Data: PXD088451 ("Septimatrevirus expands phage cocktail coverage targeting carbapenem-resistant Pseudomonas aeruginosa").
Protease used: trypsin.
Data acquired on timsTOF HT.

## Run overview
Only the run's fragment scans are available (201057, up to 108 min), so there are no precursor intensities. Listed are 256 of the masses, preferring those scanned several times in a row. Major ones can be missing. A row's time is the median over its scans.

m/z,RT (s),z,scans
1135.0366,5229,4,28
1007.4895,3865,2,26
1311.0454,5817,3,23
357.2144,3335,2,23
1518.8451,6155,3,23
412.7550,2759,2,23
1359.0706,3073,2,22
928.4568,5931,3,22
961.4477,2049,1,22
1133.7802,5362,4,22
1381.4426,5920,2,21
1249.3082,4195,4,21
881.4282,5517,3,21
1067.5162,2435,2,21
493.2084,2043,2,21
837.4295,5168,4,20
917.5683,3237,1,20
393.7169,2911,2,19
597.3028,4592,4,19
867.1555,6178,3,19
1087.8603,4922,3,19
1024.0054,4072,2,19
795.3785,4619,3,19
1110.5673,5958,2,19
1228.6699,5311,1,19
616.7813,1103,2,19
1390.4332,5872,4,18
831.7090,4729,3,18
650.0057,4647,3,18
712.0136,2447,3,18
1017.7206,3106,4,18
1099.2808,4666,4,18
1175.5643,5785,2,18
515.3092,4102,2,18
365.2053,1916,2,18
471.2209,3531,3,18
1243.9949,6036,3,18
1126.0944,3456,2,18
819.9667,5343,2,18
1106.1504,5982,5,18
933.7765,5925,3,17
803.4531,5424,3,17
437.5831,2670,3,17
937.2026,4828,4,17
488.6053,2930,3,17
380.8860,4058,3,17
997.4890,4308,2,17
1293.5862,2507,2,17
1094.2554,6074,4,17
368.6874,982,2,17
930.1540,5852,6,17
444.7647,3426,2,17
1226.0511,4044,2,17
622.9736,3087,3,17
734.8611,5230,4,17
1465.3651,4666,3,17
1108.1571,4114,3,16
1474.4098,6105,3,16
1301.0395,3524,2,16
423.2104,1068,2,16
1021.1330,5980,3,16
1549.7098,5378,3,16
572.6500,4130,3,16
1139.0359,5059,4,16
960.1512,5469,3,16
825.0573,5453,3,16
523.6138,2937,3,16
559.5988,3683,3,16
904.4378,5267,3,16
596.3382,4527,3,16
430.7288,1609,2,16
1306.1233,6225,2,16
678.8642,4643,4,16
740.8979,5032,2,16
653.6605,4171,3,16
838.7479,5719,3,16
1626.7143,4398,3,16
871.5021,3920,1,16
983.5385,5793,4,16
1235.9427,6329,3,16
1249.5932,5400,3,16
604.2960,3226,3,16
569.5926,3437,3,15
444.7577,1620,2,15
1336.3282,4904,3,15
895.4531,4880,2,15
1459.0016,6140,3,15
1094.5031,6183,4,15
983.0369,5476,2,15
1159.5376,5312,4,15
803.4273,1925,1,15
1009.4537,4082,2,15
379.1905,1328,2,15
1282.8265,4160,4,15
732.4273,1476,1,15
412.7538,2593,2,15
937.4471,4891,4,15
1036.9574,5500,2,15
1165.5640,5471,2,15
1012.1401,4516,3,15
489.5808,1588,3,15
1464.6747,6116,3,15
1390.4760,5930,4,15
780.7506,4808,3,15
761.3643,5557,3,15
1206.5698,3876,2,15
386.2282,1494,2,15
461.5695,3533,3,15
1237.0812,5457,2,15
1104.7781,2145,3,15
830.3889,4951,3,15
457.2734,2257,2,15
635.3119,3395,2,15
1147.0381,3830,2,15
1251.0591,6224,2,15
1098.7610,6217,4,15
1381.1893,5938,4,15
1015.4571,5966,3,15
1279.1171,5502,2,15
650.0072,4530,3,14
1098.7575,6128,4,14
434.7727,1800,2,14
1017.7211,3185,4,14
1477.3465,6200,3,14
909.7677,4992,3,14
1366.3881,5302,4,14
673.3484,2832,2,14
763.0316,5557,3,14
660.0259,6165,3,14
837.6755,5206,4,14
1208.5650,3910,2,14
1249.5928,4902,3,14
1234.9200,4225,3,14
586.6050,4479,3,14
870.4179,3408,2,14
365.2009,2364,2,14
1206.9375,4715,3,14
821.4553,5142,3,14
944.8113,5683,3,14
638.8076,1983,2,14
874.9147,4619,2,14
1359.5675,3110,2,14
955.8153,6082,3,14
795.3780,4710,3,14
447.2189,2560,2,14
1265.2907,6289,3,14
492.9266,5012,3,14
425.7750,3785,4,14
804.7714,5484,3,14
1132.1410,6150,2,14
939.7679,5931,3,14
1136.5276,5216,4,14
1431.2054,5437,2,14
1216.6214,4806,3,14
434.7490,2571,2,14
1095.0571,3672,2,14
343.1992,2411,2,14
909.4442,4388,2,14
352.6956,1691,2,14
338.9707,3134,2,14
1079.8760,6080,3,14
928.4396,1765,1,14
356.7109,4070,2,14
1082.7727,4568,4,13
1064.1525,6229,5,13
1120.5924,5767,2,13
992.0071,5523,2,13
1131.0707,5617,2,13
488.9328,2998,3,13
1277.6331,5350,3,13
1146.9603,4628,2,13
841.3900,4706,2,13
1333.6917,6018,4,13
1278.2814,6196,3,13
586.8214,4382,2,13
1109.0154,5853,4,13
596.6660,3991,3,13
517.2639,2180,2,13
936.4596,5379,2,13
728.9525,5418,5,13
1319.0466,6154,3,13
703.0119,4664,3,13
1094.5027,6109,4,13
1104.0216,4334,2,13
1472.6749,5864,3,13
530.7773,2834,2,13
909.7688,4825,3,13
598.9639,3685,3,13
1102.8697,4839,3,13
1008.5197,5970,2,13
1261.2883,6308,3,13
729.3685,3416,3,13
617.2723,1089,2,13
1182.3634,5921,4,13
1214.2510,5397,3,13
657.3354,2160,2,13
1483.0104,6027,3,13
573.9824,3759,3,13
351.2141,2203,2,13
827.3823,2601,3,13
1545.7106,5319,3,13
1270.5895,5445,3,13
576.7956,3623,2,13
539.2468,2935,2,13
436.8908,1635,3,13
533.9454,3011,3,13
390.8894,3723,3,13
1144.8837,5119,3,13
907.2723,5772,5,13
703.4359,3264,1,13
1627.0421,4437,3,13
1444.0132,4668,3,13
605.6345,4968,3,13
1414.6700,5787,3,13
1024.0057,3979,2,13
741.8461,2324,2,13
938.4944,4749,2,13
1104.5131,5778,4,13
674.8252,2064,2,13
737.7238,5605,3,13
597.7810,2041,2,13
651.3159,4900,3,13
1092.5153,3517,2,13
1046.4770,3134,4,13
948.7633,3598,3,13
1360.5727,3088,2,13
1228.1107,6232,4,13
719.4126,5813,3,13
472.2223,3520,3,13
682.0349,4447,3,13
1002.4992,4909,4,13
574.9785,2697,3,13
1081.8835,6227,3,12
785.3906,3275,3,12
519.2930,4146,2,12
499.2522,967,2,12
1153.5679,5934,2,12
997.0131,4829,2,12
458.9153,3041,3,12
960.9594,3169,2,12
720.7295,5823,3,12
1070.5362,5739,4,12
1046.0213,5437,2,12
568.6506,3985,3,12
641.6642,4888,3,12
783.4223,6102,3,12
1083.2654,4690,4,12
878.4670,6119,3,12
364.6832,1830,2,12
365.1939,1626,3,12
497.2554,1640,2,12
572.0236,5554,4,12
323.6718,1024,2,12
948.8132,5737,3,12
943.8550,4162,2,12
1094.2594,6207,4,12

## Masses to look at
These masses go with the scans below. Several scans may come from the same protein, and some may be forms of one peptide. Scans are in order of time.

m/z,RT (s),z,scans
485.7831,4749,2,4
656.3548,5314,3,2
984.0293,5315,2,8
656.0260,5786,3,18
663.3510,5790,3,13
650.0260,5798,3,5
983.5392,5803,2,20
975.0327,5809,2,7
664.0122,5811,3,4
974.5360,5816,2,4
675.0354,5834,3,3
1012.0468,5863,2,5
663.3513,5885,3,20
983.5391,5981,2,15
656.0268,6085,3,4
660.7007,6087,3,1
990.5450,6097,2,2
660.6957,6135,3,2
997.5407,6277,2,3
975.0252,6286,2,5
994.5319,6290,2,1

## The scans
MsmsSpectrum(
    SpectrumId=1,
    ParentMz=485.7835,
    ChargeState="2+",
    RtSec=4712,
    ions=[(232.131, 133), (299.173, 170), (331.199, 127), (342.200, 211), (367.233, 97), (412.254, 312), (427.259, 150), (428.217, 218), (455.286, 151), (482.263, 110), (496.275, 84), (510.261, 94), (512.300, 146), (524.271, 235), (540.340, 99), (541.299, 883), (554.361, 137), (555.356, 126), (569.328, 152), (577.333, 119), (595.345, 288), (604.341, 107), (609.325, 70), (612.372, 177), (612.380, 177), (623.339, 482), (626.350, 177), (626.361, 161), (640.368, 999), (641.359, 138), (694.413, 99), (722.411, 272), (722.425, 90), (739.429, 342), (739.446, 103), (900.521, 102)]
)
Ranked matches:
#1 ANILEVVVN - 0.98
Interpreted peaks: 640.37 [b6] | 541.30 [b5] | 623.34 [b6-NH3] | 739.43 [b7] | 412.25 [b4] | 722.41 [b7-NH3] | 524.27 [b5-NH3] | 342.20 [internal LEV] | 612.37 [a6] | 299.17 [b3] | 455.29 [internal ILEV] | 427.26 [internal EVVV] | 232.13 [y2] | 331.20 [y3]

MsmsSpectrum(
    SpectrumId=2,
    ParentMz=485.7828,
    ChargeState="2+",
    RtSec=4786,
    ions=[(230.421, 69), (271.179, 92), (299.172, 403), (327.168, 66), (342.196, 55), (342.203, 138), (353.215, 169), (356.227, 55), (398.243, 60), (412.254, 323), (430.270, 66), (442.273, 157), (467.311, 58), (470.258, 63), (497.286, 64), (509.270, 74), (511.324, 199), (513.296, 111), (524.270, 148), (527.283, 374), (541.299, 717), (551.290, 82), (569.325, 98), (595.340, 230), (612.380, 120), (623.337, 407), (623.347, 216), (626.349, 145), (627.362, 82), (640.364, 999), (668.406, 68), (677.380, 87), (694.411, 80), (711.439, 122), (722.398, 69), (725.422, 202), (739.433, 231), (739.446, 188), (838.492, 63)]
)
The same precursor as scan 1. Shared peaks include that scan's b3, b4, b5, b6 and b7.
Ranked matches:
#1 ANILEVVVN - 0.99
Interpreted peaks: 640.36 [b6] | 541.30 [b5] | 623.34 [b6-NH3] | 299.17 [b3] | 412.25 [b4] | 739.43 [b7] | 524.27 [b5-NH3] | 342.20 [internal LEV] | 711.44 [a7] | 271.18 [a3] | 722.40 [b7-NH3] | 430.27 [y4] | 470.26 [internal NILE] | 838.49 [b8]

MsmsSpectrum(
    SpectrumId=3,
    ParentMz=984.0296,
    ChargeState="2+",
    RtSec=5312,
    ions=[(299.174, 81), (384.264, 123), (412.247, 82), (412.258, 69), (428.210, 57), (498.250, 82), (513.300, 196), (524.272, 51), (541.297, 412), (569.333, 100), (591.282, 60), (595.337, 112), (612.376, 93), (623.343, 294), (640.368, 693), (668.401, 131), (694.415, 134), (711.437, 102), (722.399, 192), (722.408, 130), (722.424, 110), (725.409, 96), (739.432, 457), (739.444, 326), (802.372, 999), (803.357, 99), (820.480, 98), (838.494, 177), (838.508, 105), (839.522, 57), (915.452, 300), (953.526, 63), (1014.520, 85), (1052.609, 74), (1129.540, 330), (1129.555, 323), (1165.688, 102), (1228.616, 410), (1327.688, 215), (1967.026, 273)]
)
Relative to scan 1, the neutral mass is about 996.49 Da heavier. Recurring here: scan 1's b3, b4, b5, b6 and b7. Moved by the same mass: scan 1's y2 to 1228.62 (y11 here), y3 to 1327.69 (y12 here).
Ranked matches:
#1 ANILEVVVN[Deamidated]VIPNTEGER - 0.99
Interpreted peaks: 802.37 [y7] | 640.37 [b6] | 739.43 [b7] | 541.30 [b5] | 1228.62 [y11] | 1129.56 [y10] | 915.45 [y8] | 623.34 [b6-NH3] | 1327.69 [y12] | 722.41 [b7-NH3] | 384.26 [a4] | 838.51 [b8] | 1165.69 [b11] | 820.48 [b8-H2O] | 612.38 [a6] | 1014.52 [y9] | 299.17 [b3] | 1052.61 [b10] | 412.26 [b4] | 953.53 [b9] | 591.28 [y5] | 524.27 [b5-NH3]

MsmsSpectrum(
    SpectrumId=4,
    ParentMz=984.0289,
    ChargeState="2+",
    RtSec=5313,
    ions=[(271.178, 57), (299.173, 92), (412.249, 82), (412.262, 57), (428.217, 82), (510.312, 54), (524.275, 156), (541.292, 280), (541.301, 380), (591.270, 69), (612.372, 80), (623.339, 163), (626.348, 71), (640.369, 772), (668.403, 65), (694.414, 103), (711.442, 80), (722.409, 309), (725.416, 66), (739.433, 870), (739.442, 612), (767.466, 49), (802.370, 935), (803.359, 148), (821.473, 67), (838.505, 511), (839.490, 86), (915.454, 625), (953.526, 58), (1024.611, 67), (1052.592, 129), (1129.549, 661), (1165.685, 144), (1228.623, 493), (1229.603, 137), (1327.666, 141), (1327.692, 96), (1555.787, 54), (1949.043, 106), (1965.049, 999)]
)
The same precursor as scan 3 and at about the same time. Shared peaks include that scan's b10, b11, y5, y7, y8, y10, y11 and y12.
Ranked matches:
#1 ANILEVVVN[Deamidated]VIPNTEGER - 0.98
Interpreted peaks: 802.37 [y7] | 739.43 [b7] | 640.37 [b6] | 1129.55 [y10] | 915.45 [y8] | 838.51 [b8] | 1228.62 [y11] | 541.30 [b5] | 722.41 [b7-NH3] | 623.34 [b6-NH3] | 524.28 [b5-NH3] | 1165.69 [b11] | 1052.59 [b10] | 1327.69 [y12] | 299.17 [b3] | 412.25 [b4] | 711.44 [a7] | 612.37 [a6] | 591.27 [y5] | 821.47 [b8-NH3] | 1024.61 [a10] | 953.53 [b9] | 271.18 [a3] | 1555.79 [y14]

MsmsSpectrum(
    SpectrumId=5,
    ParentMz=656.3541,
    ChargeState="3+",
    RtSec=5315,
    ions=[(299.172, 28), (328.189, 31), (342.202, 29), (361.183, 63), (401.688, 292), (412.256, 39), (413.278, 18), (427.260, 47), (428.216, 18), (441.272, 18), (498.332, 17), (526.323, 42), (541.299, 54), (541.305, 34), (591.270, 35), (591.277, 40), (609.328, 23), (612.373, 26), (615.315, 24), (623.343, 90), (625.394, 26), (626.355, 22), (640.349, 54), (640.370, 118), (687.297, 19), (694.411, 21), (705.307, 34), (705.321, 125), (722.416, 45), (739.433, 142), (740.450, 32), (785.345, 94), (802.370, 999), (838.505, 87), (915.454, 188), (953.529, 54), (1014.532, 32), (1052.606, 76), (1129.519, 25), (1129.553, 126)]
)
Same neutral mass as scan 4, in a different charge state and at about the same time. Shared peaks include that scan's b7, b8, b9, b10, y5, y7, y8 and y10.
Ranked matches:
#1 ANILEVVVN[Deamidated]VIPNTEGER - 0.99
Interpreted peaks: 802.37 [y7] | 401.69 [y7^2] | 915.45 [y8] | 739.43 [b7] | 1129.55 [y10] | 705.32 [y6] | 640.37 [b6] | 785.35 [y7-NH3] | 623.34 [b6-NH3] | 838.51 [b8] | 1052.61 [b10] | 361.18 [y3] | 541.30 [b5] | 953.53 [b9] | 722.42 [b7-NH3] | 412.26 [b4] | 591.27 [y5] | 1014.53 [y9] | 328.19 [internal EVV] | 342.20 [internal LEV] | 299.17 [b3] | 612.37 [a6] | 687.30 [y6-H2O] | 441.27 [internal LEVV]

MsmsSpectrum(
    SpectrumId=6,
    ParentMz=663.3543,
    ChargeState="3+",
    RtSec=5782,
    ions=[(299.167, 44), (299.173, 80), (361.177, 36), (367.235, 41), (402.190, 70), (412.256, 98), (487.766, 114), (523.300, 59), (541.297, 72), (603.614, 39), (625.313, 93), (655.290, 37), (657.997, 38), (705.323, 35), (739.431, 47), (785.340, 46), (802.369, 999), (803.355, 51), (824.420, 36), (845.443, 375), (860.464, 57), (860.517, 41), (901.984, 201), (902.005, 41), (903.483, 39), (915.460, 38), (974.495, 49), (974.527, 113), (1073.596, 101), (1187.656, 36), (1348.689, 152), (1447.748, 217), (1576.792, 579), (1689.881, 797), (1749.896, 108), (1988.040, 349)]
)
Ranked matches: none found

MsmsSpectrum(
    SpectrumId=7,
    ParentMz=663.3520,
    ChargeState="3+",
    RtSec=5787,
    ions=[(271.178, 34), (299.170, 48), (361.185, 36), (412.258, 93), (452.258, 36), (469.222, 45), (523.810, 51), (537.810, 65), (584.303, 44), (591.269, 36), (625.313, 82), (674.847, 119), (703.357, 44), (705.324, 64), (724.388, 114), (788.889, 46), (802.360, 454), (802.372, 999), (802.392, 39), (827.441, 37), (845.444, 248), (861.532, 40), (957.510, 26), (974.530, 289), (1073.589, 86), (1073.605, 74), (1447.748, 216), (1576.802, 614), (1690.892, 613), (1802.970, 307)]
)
Ranked matches: unassigned

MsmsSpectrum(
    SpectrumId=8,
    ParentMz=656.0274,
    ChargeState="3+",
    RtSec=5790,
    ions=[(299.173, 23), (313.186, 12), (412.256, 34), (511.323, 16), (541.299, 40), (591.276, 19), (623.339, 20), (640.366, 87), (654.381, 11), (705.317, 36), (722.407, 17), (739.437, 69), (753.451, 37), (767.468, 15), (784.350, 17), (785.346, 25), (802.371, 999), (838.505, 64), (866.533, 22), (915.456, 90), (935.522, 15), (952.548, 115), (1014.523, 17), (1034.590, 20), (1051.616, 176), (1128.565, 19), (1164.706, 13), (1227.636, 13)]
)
Against scan 5, the neutral mass is about 0.98 Da lighter. The peaks in common include scan 5's b6, b7, b8, y5, y6, y7, y8 and y9. Moved by the same mass: that scan's b9 to 952.55, b10 to 1051.62, y10 to 1128.57.
Ranked matches:
#1 ANILEVVVNVIPNTEGER - 0.99
Interpreted peaks: 802.37 [y7] | 1051.62 [b10] | 952.55 [b9] | 915.46 [y8] | 640.37 [b6] | 739.44 [b7] | 838.51 [b8] | 541.30 [b5] | 705.32 [y6] | 412.26 [b4] | 785.35 [y7-NH3] | 299.17 [b3] | 1034.59 [b10-NH3] | 623.34 [b6-NH3] | 1128.57 [y10] | 591.28 [y5] | 1014.52 [y9] | 722.41 [b7-NH3] | 935.52 [b9-NH3] | 1164.71 [b11] | 1227.64 [y11] | 313.19 [internal VVN]

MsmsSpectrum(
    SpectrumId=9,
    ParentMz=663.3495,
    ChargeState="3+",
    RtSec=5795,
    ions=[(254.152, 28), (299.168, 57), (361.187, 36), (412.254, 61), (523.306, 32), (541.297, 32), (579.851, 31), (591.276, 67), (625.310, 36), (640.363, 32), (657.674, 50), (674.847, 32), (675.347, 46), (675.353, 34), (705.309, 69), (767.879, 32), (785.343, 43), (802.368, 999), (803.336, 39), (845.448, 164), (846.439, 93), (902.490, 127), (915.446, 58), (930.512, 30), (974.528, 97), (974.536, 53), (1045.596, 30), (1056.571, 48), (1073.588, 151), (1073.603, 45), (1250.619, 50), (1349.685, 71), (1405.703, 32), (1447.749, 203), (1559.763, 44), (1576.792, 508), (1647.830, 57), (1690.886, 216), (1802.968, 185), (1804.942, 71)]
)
Ranked matches: no reliable match

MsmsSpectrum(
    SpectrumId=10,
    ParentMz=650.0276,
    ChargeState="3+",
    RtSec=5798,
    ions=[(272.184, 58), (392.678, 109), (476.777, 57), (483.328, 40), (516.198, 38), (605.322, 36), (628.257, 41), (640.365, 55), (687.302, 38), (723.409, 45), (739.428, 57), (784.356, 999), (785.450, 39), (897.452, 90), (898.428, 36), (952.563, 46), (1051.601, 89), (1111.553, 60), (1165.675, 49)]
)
Ranked matches:
#1 ANILEVVVNVIPNT[Dehydrated]EGER - 0.20
#2 ANILEVVVNVIPNTEGE[Dehydrated]R - 0.10
#3 ANILEVVVNVIPNTE[Dehydrated]GER - 0.10
The fragments leave the site open.
Interpreted peaks for the leading candidate: 784.36 [y7] | 392.68 [y7^2] | 897.45 [y8] | 1051.60 [b10] | 739.43 [b7] | 640.37 [b6] | 952.56 [b9] | 687.30 [y6] | 605.32 [y11^2]

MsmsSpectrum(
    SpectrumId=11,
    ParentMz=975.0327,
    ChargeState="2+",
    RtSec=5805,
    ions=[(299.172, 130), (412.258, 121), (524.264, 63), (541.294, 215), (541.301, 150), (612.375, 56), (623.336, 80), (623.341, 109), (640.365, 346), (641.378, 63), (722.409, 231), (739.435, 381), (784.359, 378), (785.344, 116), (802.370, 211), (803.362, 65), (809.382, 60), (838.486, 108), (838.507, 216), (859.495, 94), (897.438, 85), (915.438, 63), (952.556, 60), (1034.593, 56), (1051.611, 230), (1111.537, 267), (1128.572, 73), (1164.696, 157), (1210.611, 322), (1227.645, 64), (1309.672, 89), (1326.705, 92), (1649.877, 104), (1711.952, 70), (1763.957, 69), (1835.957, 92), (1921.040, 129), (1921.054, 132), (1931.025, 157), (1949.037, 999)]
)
Ranked matches:
#1 ANILEVVVNVIPN[Ammonia-loss]TEGER - 0.25
#2 ANILEVVVN[Ammonia-loss]VIPNTEGER - 0.05
The fragments leave the site open.
Interpreted peaks for the leading candidate: 1949.04 [prec] | 739.44 [b7] | 640.37 [b6] | 1210.61 [y11] | 1111.54 [y10] | 722.41 [b7-NH3] | 1051.61 [b10] | 838.51 [b8] | 1164.70 [b11] | 541.30 [b5] | 299.17 [b3] | 412.26 [b4] | 785.34 [y7] | 623.34 [b6-NH3] | 1309.67 [y12] | 1763.96 [y16] | 524.26 [b5-NH3] | 952.56 [b9] | 612.38 [a6] | 1034.59 [b10-NH3]

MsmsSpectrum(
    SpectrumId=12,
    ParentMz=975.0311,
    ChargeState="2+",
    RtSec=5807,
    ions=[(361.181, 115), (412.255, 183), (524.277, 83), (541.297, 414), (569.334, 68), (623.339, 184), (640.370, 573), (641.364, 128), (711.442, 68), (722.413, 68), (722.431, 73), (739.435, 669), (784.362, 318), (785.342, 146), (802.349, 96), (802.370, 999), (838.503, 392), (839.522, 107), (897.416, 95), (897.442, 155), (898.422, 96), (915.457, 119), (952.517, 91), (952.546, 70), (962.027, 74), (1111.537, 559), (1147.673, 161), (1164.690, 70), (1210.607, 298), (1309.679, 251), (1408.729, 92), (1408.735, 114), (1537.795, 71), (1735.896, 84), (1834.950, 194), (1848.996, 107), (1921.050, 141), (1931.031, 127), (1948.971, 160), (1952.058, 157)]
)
Compared with scan 8, the neutral mass is about 17.01 Da lighter. Recurring here: scan 8's b4, b5, b6, b7, b8, y7 and y8. Moved by the same mass: that scan's b11 to 1147.67, y10 to 1111.54, y11 to 1210.61.
Ranked matches:
#1 ANILEVVVN[Ammonia-loss]VIPNTEGER - 0.50
Interpreted peaks: 802.37 [y7] | 739.44 [b7] | 640.37 [b6] | 1111.54 [y10] | 541.30 [b5] | 838.50 [b8] | 784.36 [y7-H2O] | 1210.61 [y11] | 1309.68 [y12] | 623.34 [b6-NH3] | 412.26 [b4] | 1147.67 [b11] | 897.44 [y8-H2O] | 785.34 [y7-NH3] | 915.46 [y8] | 361.18 [y3] | 1408.74 [y13] | 898.42 [y8-NH3] | 524.28 [b5-NH3] | 1537.80 [y14] | 722.41 [b7-NH3] | 711.44 [a7]

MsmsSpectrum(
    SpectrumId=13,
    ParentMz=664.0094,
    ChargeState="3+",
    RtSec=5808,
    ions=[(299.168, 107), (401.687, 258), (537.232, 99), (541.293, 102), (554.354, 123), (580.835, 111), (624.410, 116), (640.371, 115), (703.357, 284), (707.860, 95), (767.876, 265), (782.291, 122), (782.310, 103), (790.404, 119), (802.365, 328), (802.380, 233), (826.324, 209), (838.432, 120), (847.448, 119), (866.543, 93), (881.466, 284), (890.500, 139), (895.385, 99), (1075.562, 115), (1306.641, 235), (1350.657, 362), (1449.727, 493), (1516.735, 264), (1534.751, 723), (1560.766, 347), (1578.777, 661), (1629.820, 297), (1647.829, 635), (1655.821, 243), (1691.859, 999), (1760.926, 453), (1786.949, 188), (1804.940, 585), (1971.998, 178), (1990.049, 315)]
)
Ranked matches: no confident match

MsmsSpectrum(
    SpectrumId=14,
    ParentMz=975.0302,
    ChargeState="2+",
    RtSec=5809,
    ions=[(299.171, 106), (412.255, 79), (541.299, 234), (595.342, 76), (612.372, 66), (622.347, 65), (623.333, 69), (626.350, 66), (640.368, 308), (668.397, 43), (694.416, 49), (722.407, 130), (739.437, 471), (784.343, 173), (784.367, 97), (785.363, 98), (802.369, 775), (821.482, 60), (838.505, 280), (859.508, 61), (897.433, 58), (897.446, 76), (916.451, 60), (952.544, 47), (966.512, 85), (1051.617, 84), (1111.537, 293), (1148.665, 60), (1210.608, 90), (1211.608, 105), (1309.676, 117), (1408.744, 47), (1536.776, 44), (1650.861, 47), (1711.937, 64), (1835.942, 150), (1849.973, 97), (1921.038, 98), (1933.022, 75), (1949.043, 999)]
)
Ranked matches: no reliable match

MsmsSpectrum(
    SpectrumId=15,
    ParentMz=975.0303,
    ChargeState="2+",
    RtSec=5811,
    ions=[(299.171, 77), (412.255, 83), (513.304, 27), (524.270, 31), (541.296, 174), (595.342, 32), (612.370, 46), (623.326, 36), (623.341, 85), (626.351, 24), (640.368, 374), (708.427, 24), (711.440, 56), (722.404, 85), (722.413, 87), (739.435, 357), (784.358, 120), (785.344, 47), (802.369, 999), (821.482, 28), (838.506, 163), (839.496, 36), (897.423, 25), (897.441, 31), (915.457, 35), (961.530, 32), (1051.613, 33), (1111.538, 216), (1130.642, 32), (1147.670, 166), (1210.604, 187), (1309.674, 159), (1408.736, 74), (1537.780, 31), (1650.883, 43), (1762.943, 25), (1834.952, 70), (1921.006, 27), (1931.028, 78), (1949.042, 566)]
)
Ranked matches:
#1 ANILEVVVN[Ammonia-loss]VIPNTEGER - 0.40
Interpreted peaks: 802.37 [y7] | 1949.04 [prec] | 640.37 [b6] | 739.44 [b7] | 1111.54 [y10] | 1210.60 [y11] | 541.30 [b5] | 1147.67 [b11] | 838.51 [b8] | 1309.67 [y12] | 784.36 [y7-H2O] | 722.40 [b7-NH3] | 623.34 [b6-NH3] | 412.26 [b4] | 299.17 [b3] | 1408.74 [y13] | 711.44 [a7] | 785.34 [y7-NH3] | 612.37 [a6] | 1650.88 [y15] | 915.46 [y8] | 1130.64 [b11-NH3] | 1537.78 [y14] | 524.27 [b5-NH3] | 897.44 [y8-H2O] | 821.48 [b8-NH3] | 513.30 [a5]

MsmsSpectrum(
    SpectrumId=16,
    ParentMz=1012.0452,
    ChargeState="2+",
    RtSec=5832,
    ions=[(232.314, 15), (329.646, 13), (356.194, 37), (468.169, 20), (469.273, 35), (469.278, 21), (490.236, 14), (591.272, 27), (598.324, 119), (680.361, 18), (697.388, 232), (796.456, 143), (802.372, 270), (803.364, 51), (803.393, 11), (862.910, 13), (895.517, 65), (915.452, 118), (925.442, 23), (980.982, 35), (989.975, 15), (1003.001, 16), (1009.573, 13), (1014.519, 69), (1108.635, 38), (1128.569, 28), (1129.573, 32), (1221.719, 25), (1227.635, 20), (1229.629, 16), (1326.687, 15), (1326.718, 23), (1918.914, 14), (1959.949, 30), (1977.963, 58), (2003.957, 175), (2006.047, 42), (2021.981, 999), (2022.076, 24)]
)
Compared with scan 8, this peptide measures about 57.02 Da heavier. The peaks in common include scan 8's y5, y7, y8, y9, y10 and y11. Shifted by that mass: scan 8's b3 to 356.19, b4 to 469.28, b5 to 598.32, b6 to 697.39, b7 to 796.46.
Ranked matches:
#1 [Carbamidomethyl]-ANILEVVVNVIPNTEGER - 0.75
Interpreted peaks: 802.37 [y7] | 697.39 [b6] | 796.46 [b7] | 598.32 [b5] | 915.45 [y8] | 1014.52 [y9] | 895.52 [b8] | 1108.64 [b10] | 356.19 [b3] | 1129.57 [y10 isotope] | 1128.57 [y10] | 591.27 [y5] | 1221.72 [b11] | 469.28 [b4] | 1227.64 [y11] | 680.36 [b6-NH3] | 1326.69 [y12] | 1009.57 [b9]

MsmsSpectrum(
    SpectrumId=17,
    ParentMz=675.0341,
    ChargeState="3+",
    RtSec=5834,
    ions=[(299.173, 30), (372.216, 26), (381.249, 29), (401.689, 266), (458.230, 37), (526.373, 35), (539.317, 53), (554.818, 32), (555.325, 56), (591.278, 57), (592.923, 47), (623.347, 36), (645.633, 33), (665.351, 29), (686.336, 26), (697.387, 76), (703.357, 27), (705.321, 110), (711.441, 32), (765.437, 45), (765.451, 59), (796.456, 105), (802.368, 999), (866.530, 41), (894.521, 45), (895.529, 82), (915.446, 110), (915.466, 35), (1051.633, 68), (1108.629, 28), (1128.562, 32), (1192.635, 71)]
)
Ranked matches:
#1 ANILE[Carbamidomethyl]VVVNVIPNTEGER - 0.25
#2 [Carbamidomethyl]-ANILEVVVNVIPNTEGER - 0.15
The fragments leave the site open.
Interpreted peaks for the leading candidate: 802.37 [y7] | 401.69 [y7^2] | 705.32 [y6] | 915.45 [y8] | 796.46 [b7] | 895.53 [b8] | 697.39 [b6] | 591.28 [y5] | 458.23 [y8^2] | 1128.56 [y10] | 299.17 [b3] | 1108.63 [b10]

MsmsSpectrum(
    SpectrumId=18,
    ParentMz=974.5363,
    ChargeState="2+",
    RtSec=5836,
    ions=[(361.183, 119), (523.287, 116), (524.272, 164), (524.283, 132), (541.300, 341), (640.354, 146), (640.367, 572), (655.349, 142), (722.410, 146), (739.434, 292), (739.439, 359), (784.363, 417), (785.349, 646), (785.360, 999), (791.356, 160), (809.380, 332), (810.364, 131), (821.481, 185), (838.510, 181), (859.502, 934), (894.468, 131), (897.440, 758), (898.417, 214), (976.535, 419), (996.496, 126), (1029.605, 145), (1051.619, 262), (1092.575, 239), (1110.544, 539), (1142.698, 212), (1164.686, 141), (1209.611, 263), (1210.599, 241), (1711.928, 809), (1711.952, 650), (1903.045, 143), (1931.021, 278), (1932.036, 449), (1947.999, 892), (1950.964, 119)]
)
Ranked matches:
#1 ANILEVVVNVIPNT[Dehydrated]EGER - 0.25
#2 ANILEVVVNVIPNTE[Dehydrated]GER - 0.10
The fragments leave the site open.
Interpreted peaks for the leading candidate: 897.44 [y8] | 640.37 [b6] | 1110.54 [y10] | 784.36 [y7] | 541.30 [b5] | 739.43 [b7] | 1209.61 [y11] | 1051.62 [b10] | 821.48 [b8-NH3] | 838.51 [b8] | 524.27 [b5-NH3] | 722.41 [b7-NH3] | 1164.69 [b11] | 996.50 [y9] | 361.18 [y3] | 523.29 [b5-H2O]

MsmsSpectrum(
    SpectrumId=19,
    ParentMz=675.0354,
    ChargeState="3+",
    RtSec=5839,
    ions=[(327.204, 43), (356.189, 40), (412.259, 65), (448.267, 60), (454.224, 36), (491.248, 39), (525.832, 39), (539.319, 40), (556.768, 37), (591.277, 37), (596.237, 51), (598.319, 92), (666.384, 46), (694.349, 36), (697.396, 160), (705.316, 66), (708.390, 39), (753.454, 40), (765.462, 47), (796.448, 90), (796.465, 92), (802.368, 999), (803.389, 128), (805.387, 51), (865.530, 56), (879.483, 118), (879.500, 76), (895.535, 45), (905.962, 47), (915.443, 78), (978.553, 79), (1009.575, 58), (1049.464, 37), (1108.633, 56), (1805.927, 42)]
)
Compared with scan 8, this peptide measures about 57.02 Da heavier. The peaks in common include scan 8's y5, y6, y7 and y8. Shifted by that mass: scan 8's b3 to 356.19, b5 to 598.32, b6 to 697.40, b7 to 796.45, b8 to 895.54.
Ranked matches:
#1 [Carbamidomethyl]-ANILEVVVNVIPNTEGER - 0.65
#2 ANILE[Carbamidomethyl]VVVNVIPNTEGER - 0.05
The fragments leave the site open.
Interpreted peaks for the leading candidate: 802.37 [y7] | 697.40 [b6] | 598.32 [b5] | 796.45 [b7] | 915.44 [y8] | 705.32 [y6] | 1009.58 [b9] | 1108.63 [b10] | 895.54 [b8] | 327.20 [internal NVI] | 356.19 [b3] | 591.28 [y5]

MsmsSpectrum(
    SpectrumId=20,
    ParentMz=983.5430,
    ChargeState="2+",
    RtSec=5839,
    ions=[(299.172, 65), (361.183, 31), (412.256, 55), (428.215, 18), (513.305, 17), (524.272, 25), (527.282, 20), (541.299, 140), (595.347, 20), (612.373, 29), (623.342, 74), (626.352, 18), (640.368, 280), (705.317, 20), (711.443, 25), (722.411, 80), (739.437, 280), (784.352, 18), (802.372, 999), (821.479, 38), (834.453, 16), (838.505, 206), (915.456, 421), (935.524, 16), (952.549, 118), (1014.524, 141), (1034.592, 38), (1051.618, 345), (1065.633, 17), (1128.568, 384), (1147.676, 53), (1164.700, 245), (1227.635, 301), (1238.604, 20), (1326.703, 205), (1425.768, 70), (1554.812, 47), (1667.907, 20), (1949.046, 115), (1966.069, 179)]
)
Same neutral mass as scan 8, at another charge. Shared peaks include that scan's b10, b11, y6, y7, y8, y9, y10 and y11.
Ranked matches:
#1 ANILEVVVNVIPNTEGER - 0.99
Interpreted peaks: 802.37 [y7] | 915.46 [y8] | 1128.57 [y10] | 1051.62 [b10] | 1227.64 [y11] | 739.44 [b7] | 640.37 [b6] | 1164.70 [b11] | 838.51 [b8] | 1326.70 [y12] | 1966.07 [prec] | 1014.52 [y9] | 541.30 [b5] | 952.55 [b9] | 722.41 [b7-NH3] | 623.34 [b6-NH3] | 1425.77 [y13] | 299.17 [b3] | 412.26 [b4] | 1147.68 [b11-NH3] | 1554.81 [y14] | 821.48 [b8-NH3] | 1034.59 [b10-NH3] | 361.18 [y3] | 612.37 [a6] | 524.27 [b5-NH3] | 711.44 [a7] | 1667.91 [y15] | 705.32 [y6] | 784.35 [y7-H2O] | 513.31 [a5] | 834.45 [y15^2] | 935.52 [b9-NH3]

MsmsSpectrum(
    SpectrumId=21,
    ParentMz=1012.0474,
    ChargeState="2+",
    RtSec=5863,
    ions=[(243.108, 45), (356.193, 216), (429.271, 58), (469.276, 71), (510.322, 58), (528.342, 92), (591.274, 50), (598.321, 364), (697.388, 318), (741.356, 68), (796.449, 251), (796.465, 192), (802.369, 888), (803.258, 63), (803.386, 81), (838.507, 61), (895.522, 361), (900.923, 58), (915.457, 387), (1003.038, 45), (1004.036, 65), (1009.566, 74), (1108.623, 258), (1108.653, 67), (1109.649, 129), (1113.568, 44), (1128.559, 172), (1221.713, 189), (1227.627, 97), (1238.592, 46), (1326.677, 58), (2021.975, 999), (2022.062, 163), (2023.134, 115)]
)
Against scan 20, this peptide measures about 57.01 Da heavier. Shared peaks include scan 20's y7, y8, y10, y11 and y12. Moved by the same mass: that scan's b4 to 469.28, b5 to 598.32, b6 to 697.39, b7 to 796.45, b8 to 895.52.
Ranked matches:
#1 [Carbamidomethyl]-ANILEVVVNVIPNTEGER - 0.75
Interpreted peaks: 802.37 [y7] | 915.46 [y8] | 598.32 [b5] | 895.52 [b8] | 697.39 [b6] | 1108.62 [b10] | 796.45 [b7] | 356.19 [b3] | 1221.71 [b11] | 1128.56 [y10] | 1227.63 [y11] | 1009.57 [b9] | 469.28 [b4] | 1326.68 [y12] | 591.27 [y5] | 243.11 [b2] | 1003.04 [prec-H2O^2]

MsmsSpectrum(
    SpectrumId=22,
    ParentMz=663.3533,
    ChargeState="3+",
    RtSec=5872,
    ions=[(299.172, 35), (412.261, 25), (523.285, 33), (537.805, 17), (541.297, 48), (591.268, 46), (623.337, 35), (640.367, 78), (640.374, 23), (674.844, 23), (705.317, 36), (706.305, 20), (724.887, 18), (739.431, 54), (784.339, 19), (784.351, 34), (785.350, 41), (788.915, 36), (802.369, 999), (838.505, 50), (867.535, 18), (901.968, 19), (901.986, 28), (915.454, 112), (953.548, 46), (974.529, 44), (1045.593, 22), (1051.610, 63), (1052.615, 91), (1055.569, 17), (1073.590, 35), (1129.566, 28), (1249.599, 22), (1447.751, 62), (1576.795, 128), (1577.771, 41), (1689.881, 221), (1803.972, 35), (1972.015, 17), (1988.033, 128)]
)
Ranked matches: not identified

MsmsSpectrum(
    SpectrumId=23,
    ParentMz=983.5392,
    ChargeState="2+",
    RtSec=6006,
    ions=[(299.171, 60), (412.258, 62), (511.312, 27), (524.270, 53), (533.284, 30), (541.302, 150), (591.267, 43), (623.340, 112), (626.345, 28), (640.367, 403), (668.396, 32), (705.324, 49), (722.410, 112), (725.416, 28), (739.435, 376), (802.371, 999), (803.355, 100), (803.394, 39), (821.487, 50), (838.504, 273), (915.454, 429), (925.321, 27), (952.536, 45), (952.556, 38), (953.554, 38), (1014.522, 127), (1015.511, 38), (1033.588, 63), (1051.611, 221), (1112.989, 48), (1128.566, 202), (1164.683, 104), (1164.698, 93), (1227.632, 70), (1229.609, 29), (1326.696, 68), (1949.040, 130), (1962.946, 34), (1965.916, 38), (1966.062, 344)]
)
Same neutral mass as scan 8, at another charge, but 4 min later. Recurring here: that scan's b11, y5, y6, y7, y8, y9, y10 and y11.
Ranked matches:
#1 ANILEVVVNVIPNTEGER - 0.99
Interpreted peaks: 802.37 [y7] | 915.45 [y8] | 640.37 [b6] | 739.44 [b7] | 1966.06 [prec] | 838.50 [b8] | 1051.61 [b10] | 1128.57 [y10] | 541.30 [b5] | 1014.52 [y9] | 722.41 [b7-NH3] | 623.34 [b6-NH3] | 1164.70 [b11] | 1227.63 [y11] | 1326.70 [y12] | 412.26 [b4] | 299.17 [b3] | 524.27 [b5-NH3] | 821.49 [b8-NH3] | 705.32 [y6] | 591.27 [y5] | 953.55 [b9 isotope] | 952.56 [b9]

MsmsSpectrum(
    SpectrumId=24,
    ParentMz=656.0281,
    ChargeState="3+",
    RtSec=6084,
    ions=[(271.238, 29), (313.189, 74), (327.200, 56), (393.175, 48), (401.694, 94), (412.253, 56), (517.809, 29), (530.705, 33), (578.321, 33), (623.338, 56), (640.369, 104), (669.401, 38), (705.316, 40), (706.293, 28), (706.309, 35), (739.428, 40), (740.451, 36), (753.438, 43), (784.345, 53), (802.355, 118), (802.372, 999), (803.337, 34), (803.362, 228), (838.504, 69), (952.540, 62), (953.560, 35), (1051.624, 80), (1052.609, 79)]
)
The same neutral mass as scan 23, at another charge. Shared peaks include that scan's b4, b6, b7, b8, b9, b10, y6 and y7.
Ranked matches:
#1 ANILEVVVNVIPNTEGER - 0.90
Interpreted peaks: 802.37 [y7] | 640.37 [b6] | 401.69 [y7^2] | 1051.62 [b10] | 313.19 [internal VVN] | 838.50 [b8] | 952.54 [b9] | 412.25 [b4] | 327.20 [internal NVI] | 623.34 [b6-NH3] | 784.35 [y7-H2O] | 393.18 [y7-NH3^2] | 705.32 [y6] | 739.43 [b7]

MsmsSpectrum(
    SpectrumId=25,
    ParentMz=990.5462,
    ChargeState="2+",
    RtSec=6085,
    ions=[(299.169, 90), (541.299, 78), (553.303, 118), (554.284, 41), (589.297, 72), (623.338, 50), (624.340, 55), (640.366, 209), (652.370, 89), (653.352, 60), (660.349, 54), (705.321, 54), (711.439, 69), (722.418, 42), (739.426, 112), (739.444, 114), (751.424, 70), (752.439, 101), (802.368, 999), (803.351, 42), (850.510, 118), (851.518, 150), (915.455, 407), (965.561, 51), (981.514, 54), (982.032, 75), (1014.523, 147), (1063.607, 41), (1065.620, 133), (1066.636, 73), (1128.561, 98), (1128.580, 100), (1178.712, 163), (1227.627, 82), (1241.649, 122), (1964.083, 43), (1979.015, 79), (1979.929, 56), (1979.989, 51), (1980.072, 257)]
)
Ranked matches: no reliable match

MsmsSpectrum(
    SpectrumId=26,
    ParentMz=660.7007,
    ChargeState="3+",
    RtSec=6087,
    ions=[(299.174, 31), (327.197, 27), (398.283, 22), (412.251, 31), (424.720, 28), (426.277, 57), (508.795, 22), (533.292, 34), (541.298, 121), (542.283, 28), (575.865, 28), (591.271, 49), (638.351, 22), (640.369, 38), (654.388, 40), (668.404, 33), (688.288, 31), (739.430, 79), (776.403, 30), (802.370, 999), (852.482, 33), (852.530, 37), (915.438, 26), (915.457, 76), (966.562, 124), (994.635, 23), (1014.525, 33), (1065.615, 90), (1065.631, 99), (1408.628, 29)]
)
Ranked matches: no reliable match

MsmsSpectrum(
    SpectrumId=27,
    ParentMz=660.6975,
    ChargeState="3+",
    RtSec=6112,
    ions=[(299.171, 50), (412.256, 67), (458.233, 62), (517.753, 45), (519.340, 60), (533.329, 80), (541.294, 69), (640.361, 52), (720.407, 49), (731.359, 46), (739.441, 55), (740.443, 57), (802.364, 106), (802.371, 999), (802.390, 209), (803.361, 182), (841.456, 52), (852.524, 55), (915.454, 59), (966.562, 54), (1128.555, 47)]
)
Ranked matches: none found

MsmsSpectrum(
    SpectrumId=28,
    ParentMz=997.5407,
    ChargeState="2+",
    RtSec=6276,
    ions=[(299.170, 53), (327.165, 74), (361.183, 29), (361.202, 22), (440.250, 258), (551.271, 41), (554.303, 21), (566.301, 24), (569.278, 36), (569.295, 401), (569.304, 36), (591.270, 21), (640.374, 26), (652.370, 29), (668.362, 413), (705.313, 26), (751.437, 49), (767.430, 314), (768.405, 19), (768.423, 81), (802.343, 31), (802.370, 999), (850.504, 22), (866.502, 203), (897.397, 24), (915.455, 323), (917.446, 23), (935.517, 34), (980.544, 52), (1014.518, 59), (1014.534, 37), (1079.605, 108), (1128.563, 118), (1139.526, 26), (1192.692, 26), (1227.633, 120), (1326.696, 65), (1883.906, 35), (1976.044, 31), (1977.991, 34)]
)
Against scan 20, the neutral mass is about 28.00 Da heavier. Shared peaks include scan 20's y3, y6, y7, y8, y9, y10, y11 and y12. Moved by the same mass: scan 20's b3 to 327.17, b4 to 440.25, b5 to 569.30, b6 to 668.36, b7 to 767.43.
Ranked matches:
#1 [Formyl]-ANILEVVVNVIPNTEGER - 0.90
Interpreted peaks: 802.37 [y7] | 668.36 [b6] | 569.30 [b5] | 915.46 [y8] | 767.43 [b7] | 440.25 [b4] | 866.50 [b8] | 1227.63 [y11] | 1128.56 [y10] | 1079.61 [b10] | 327.17 [b3] | 1326.70 [y12] | 1014.52 [y9] | 299.17 [a3] | 980.54 [b9] | 361.18 [y3] | 705.31 [y6] | 1192.69 [b11] | 591.27 [y5]

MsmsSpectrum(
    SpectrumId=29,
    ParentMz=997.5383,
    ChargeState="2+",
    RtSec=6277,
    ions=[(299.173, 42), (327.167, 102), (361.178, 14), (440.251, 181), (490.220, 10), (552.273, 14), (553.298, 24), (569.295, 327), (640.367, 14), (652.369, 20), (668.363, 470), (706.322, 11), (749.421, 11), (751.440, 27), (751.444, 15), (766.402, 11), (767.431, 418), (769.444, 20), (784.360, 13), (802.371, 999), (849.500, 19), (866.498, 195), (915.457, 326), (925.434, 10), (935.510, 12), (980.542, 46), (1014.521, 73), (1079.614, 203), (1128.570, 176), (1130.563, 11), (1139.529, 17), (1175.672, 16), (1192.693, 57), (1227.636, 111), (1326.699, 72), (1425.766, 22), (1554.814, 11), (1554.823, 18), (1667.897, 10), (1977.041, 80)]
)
The same precursor as scan 28 and at about the same time. Recurring here: that scan's b10, b11, y7, y8, y9, y10, y11 and y12.
Ranked matches:
#1 [Formyl]-ANILEVVVNVIPNTEGER - 0.90
Interpreted peaks: 802.37 [y7] | 668.36 [b6] | 767.43 [b7] | 569.30 [b5] | 915.46 [y8] | 1079.61 [b10] | 866.50 [b8] | 440.25 [b4] | 1128.57 [y10] | 1227.64 [y11] | 327.17 [b3] | 1014.52 [y9] | 1326.70 [y12] | 1192.69 [b11] | 980.54 [b9] | 299.17 [a3] | 1425.77 [y13] | 1175.67 [b11-NH3] | 552.27 [b5-NH3] | 640.37 [a6] | 784.36 [y7-H2O] | 749.42 [b7-H2O] | 1554.81 [y14] | 490.22 [y4] | 1667.90 [y15]

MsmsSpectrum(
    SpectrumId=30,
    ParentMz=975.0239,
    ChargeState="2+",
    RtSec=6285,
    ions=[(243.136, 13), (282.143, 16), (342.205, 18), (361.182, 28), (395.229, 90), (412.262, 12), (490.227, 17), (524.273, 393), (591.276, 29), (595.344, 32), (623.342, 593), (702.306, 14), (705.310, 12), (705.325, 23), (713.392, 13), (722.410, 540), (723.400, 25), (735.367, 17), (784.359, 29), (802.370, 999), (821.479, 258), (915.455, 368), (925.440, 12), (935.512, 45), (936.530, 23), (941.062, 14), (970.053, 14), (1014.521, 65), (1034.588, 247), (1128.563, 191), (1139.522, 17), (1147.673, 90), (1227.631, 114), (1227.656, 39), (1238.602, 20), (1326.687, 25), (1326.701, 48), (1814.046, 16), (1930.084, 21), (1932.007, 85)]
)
Compared with scan 8, the neutral mass is about 17.03 Da lighter. Shared peaks include that scan's y5, y6, y7, y8, y9, y10 and y11. Moved by the same mass: scan 8's b3 to 282.14, b4 to 395.23, b5 to 524.27, b6 to 623.34, b7 to 722.41.
Ranked matches:
#1 AN[Ammonia-loss]ILEVVVNVIPNTEGER - 0.70
Interpreted peaks: 802.37 [y7] | 623.34 [b6] | 722.41 [b7] | 524.27 [b5] | 915.46 [y8] | 821.48 [b8] | 1034.59 [b10] | 1128.56 [y10] | 1227.63 [y11] | 395.23 [b4] | 1147.67 [b11] | 1014.52 [y9] | 1326.70 [y12] | 935.51 [b9] | 595.34 [a6] | 591.28 [y5] | 784.36 [y7-H2O] | 361.18 [y3] | 342.21 [internal LEV] | 490.23 [y4] | 282.14 [b3] | 243.14 [internal LE] | 713.39 [y13^2] | 705.31 [y6]

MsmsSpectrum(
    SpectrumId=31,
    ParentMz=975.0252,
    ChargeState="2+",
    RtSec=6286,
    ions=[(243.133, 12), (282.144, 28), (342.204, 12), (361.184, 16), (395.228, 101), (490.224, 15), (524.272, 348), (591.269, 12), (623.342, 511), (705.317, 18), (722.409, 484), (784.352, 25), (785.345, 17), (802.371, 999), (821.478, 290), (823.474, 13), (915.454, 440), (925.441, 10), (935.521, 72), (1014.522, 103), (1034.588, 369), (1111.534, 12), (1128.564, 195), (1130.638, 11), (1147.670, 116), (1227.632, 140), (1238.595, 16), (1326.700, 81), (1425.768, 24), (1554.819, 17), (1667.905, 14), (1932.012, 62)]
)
Relative to scan 8, this peptide measures about 17.02 Da lighter. The peaks in common include that scan's y5, y6, y7, y8, y9, y10 and y11. Shifted by that mass: scan 8's b3 to 282.14, b4 to 395.23, b5 to 524.27, b6 to 623.34, b7 to 722.41.
Ranked matches:
#1 AN[Ammonia-loss]ILEVVVNVIPNTEGER - 0.70
Interpreted peaks: 802.37 [y7] | 623.34 [b6] | 722.41 [b7] | 915.45 [y8] | 1034.59 [b10] | 524.27 [b5] | 821.48 [b8] | 1128.56 [y10] | 1227.63 [y11] | 1147.67 [b11] | 1014.52 [y9] | 395.23 [b4] | 1326.70 [y12] | 935.52 [b9] | 282.14 [b3] | 784.35 [y7-H2O] | 1425.77 [y13] | 705.32 [y6] | 1554.82 [y14] | 785.35 [y7-NH3] | 361.18 [y3] | 490.22 [y4] | 1667.91 [y15] | 1111.53 [y10-NH3] | 342.20 [internal LEV] | 243.13 [internal LE] | 591.27 [y5] | 1130.64 [b11-NH3]

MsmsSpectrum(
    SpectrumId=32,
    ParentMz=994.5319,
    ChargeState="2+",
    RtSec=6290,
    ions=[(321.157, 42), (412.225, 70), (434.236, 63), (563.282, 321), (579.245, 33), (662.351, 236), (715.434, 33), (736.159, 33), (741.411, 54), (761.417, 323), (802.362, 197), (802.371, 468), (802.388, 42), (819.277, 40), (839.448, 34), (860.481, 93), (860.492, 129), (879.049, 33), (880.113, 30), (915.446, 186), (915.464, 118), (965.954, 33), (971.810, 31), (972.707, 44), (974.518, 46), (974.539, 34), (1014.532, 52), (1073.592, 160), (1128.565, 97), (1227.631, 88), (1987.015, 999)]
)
Ranked matches: no reliable match

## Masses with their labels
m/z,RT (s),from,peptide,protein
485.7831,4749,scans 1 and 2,ANILEVVVN,Tail fiber protein (A0A6M4B9N9)
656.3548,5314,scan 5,ANILEVVVN[Deamidated]VIPNTEGER,Tail fiber protein (A0A6M4B9N9)
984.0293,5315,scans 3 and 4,ANILEVVVN[Deamidated]VIPNTEGER,Tail fiber protein (A0A6M4B9N9)
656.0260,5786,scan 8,ANILEVVVNVIPNTEGER,Tail fiber protein (A0A6M4B9N9)
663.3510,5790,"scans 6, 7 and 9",unknown,-
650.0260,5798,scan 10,ANILEVVVNVIPNT[Dehydrated]EGER (only a guess),"Tail fiber protein (A0A6M4B9N9), if the peptide is right"
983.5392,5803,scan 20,ANILEVVVNVIPNTEGER,Tail fiber protein (A0A6M4B9N9)
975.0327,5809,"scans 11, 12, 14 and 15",ANILEVVVN[Ammonia-loss]VIPNTEGER (uncertain),"Tail fiber protein (A0A6M4B9N9), if the peptide is right"
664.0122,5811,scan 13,unknown,-
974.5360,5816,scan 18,ANILEVVVNVIPNT[Dehydrated]EGER (only a guess),"Tail fiber protein (A0A6M4B9N9), if the peptide is right"
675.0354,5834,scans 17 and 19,[Carbamidomethyl]-ANILEVVVNVIPNTEGER (uncertain),"Tail fiber protein (A0A6M4B9N9), if the peptide is right"
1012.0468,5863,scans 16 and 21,[Carbamidomethyl]-ANILEVVVNVIPNTEGER (uncertain),"Tail fiber protein (A0A6M4B9N9), if the peptide is right"
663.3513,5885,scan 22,unknown,-
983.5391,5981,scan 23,ANILEVVVNVIPNTEGER,Tail fiber protein (A0A6M4B9N9)
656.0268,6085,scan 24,ANILEVVVNVIPNTEGER,Tail fiber protein (A0A6M4B9N9)
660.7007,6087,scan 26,unknown,-
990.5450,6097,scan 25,unknown,-
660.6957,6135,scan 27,unknown,-
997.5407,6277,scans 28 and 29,[Formyl]-ANILEVVVNVIPNTEGER,Tail fiber protein (A0A6M4B9N9)
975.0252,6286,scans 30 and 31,AN[Ammonia-loss]ILEVVVNVIPNTEGER (uncertain),"Tail fiber protein (A0A6M4B9N9), if the peptide is right"
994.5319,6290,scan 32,unknown,-

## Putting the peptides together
- Scans 1, 2, 3, 4, 5, 8, 20, 23, 24, 28 and 29: 2 peptides of Tail fiber protein (A0A6M4B9N9, Pseudomonas phage Epa15). These scans cover residues 59-76 of its 150 residues. Scans 10, 11, 12, 15, 16, 17, 18, 19, 21, 30 and 31 may belong here too.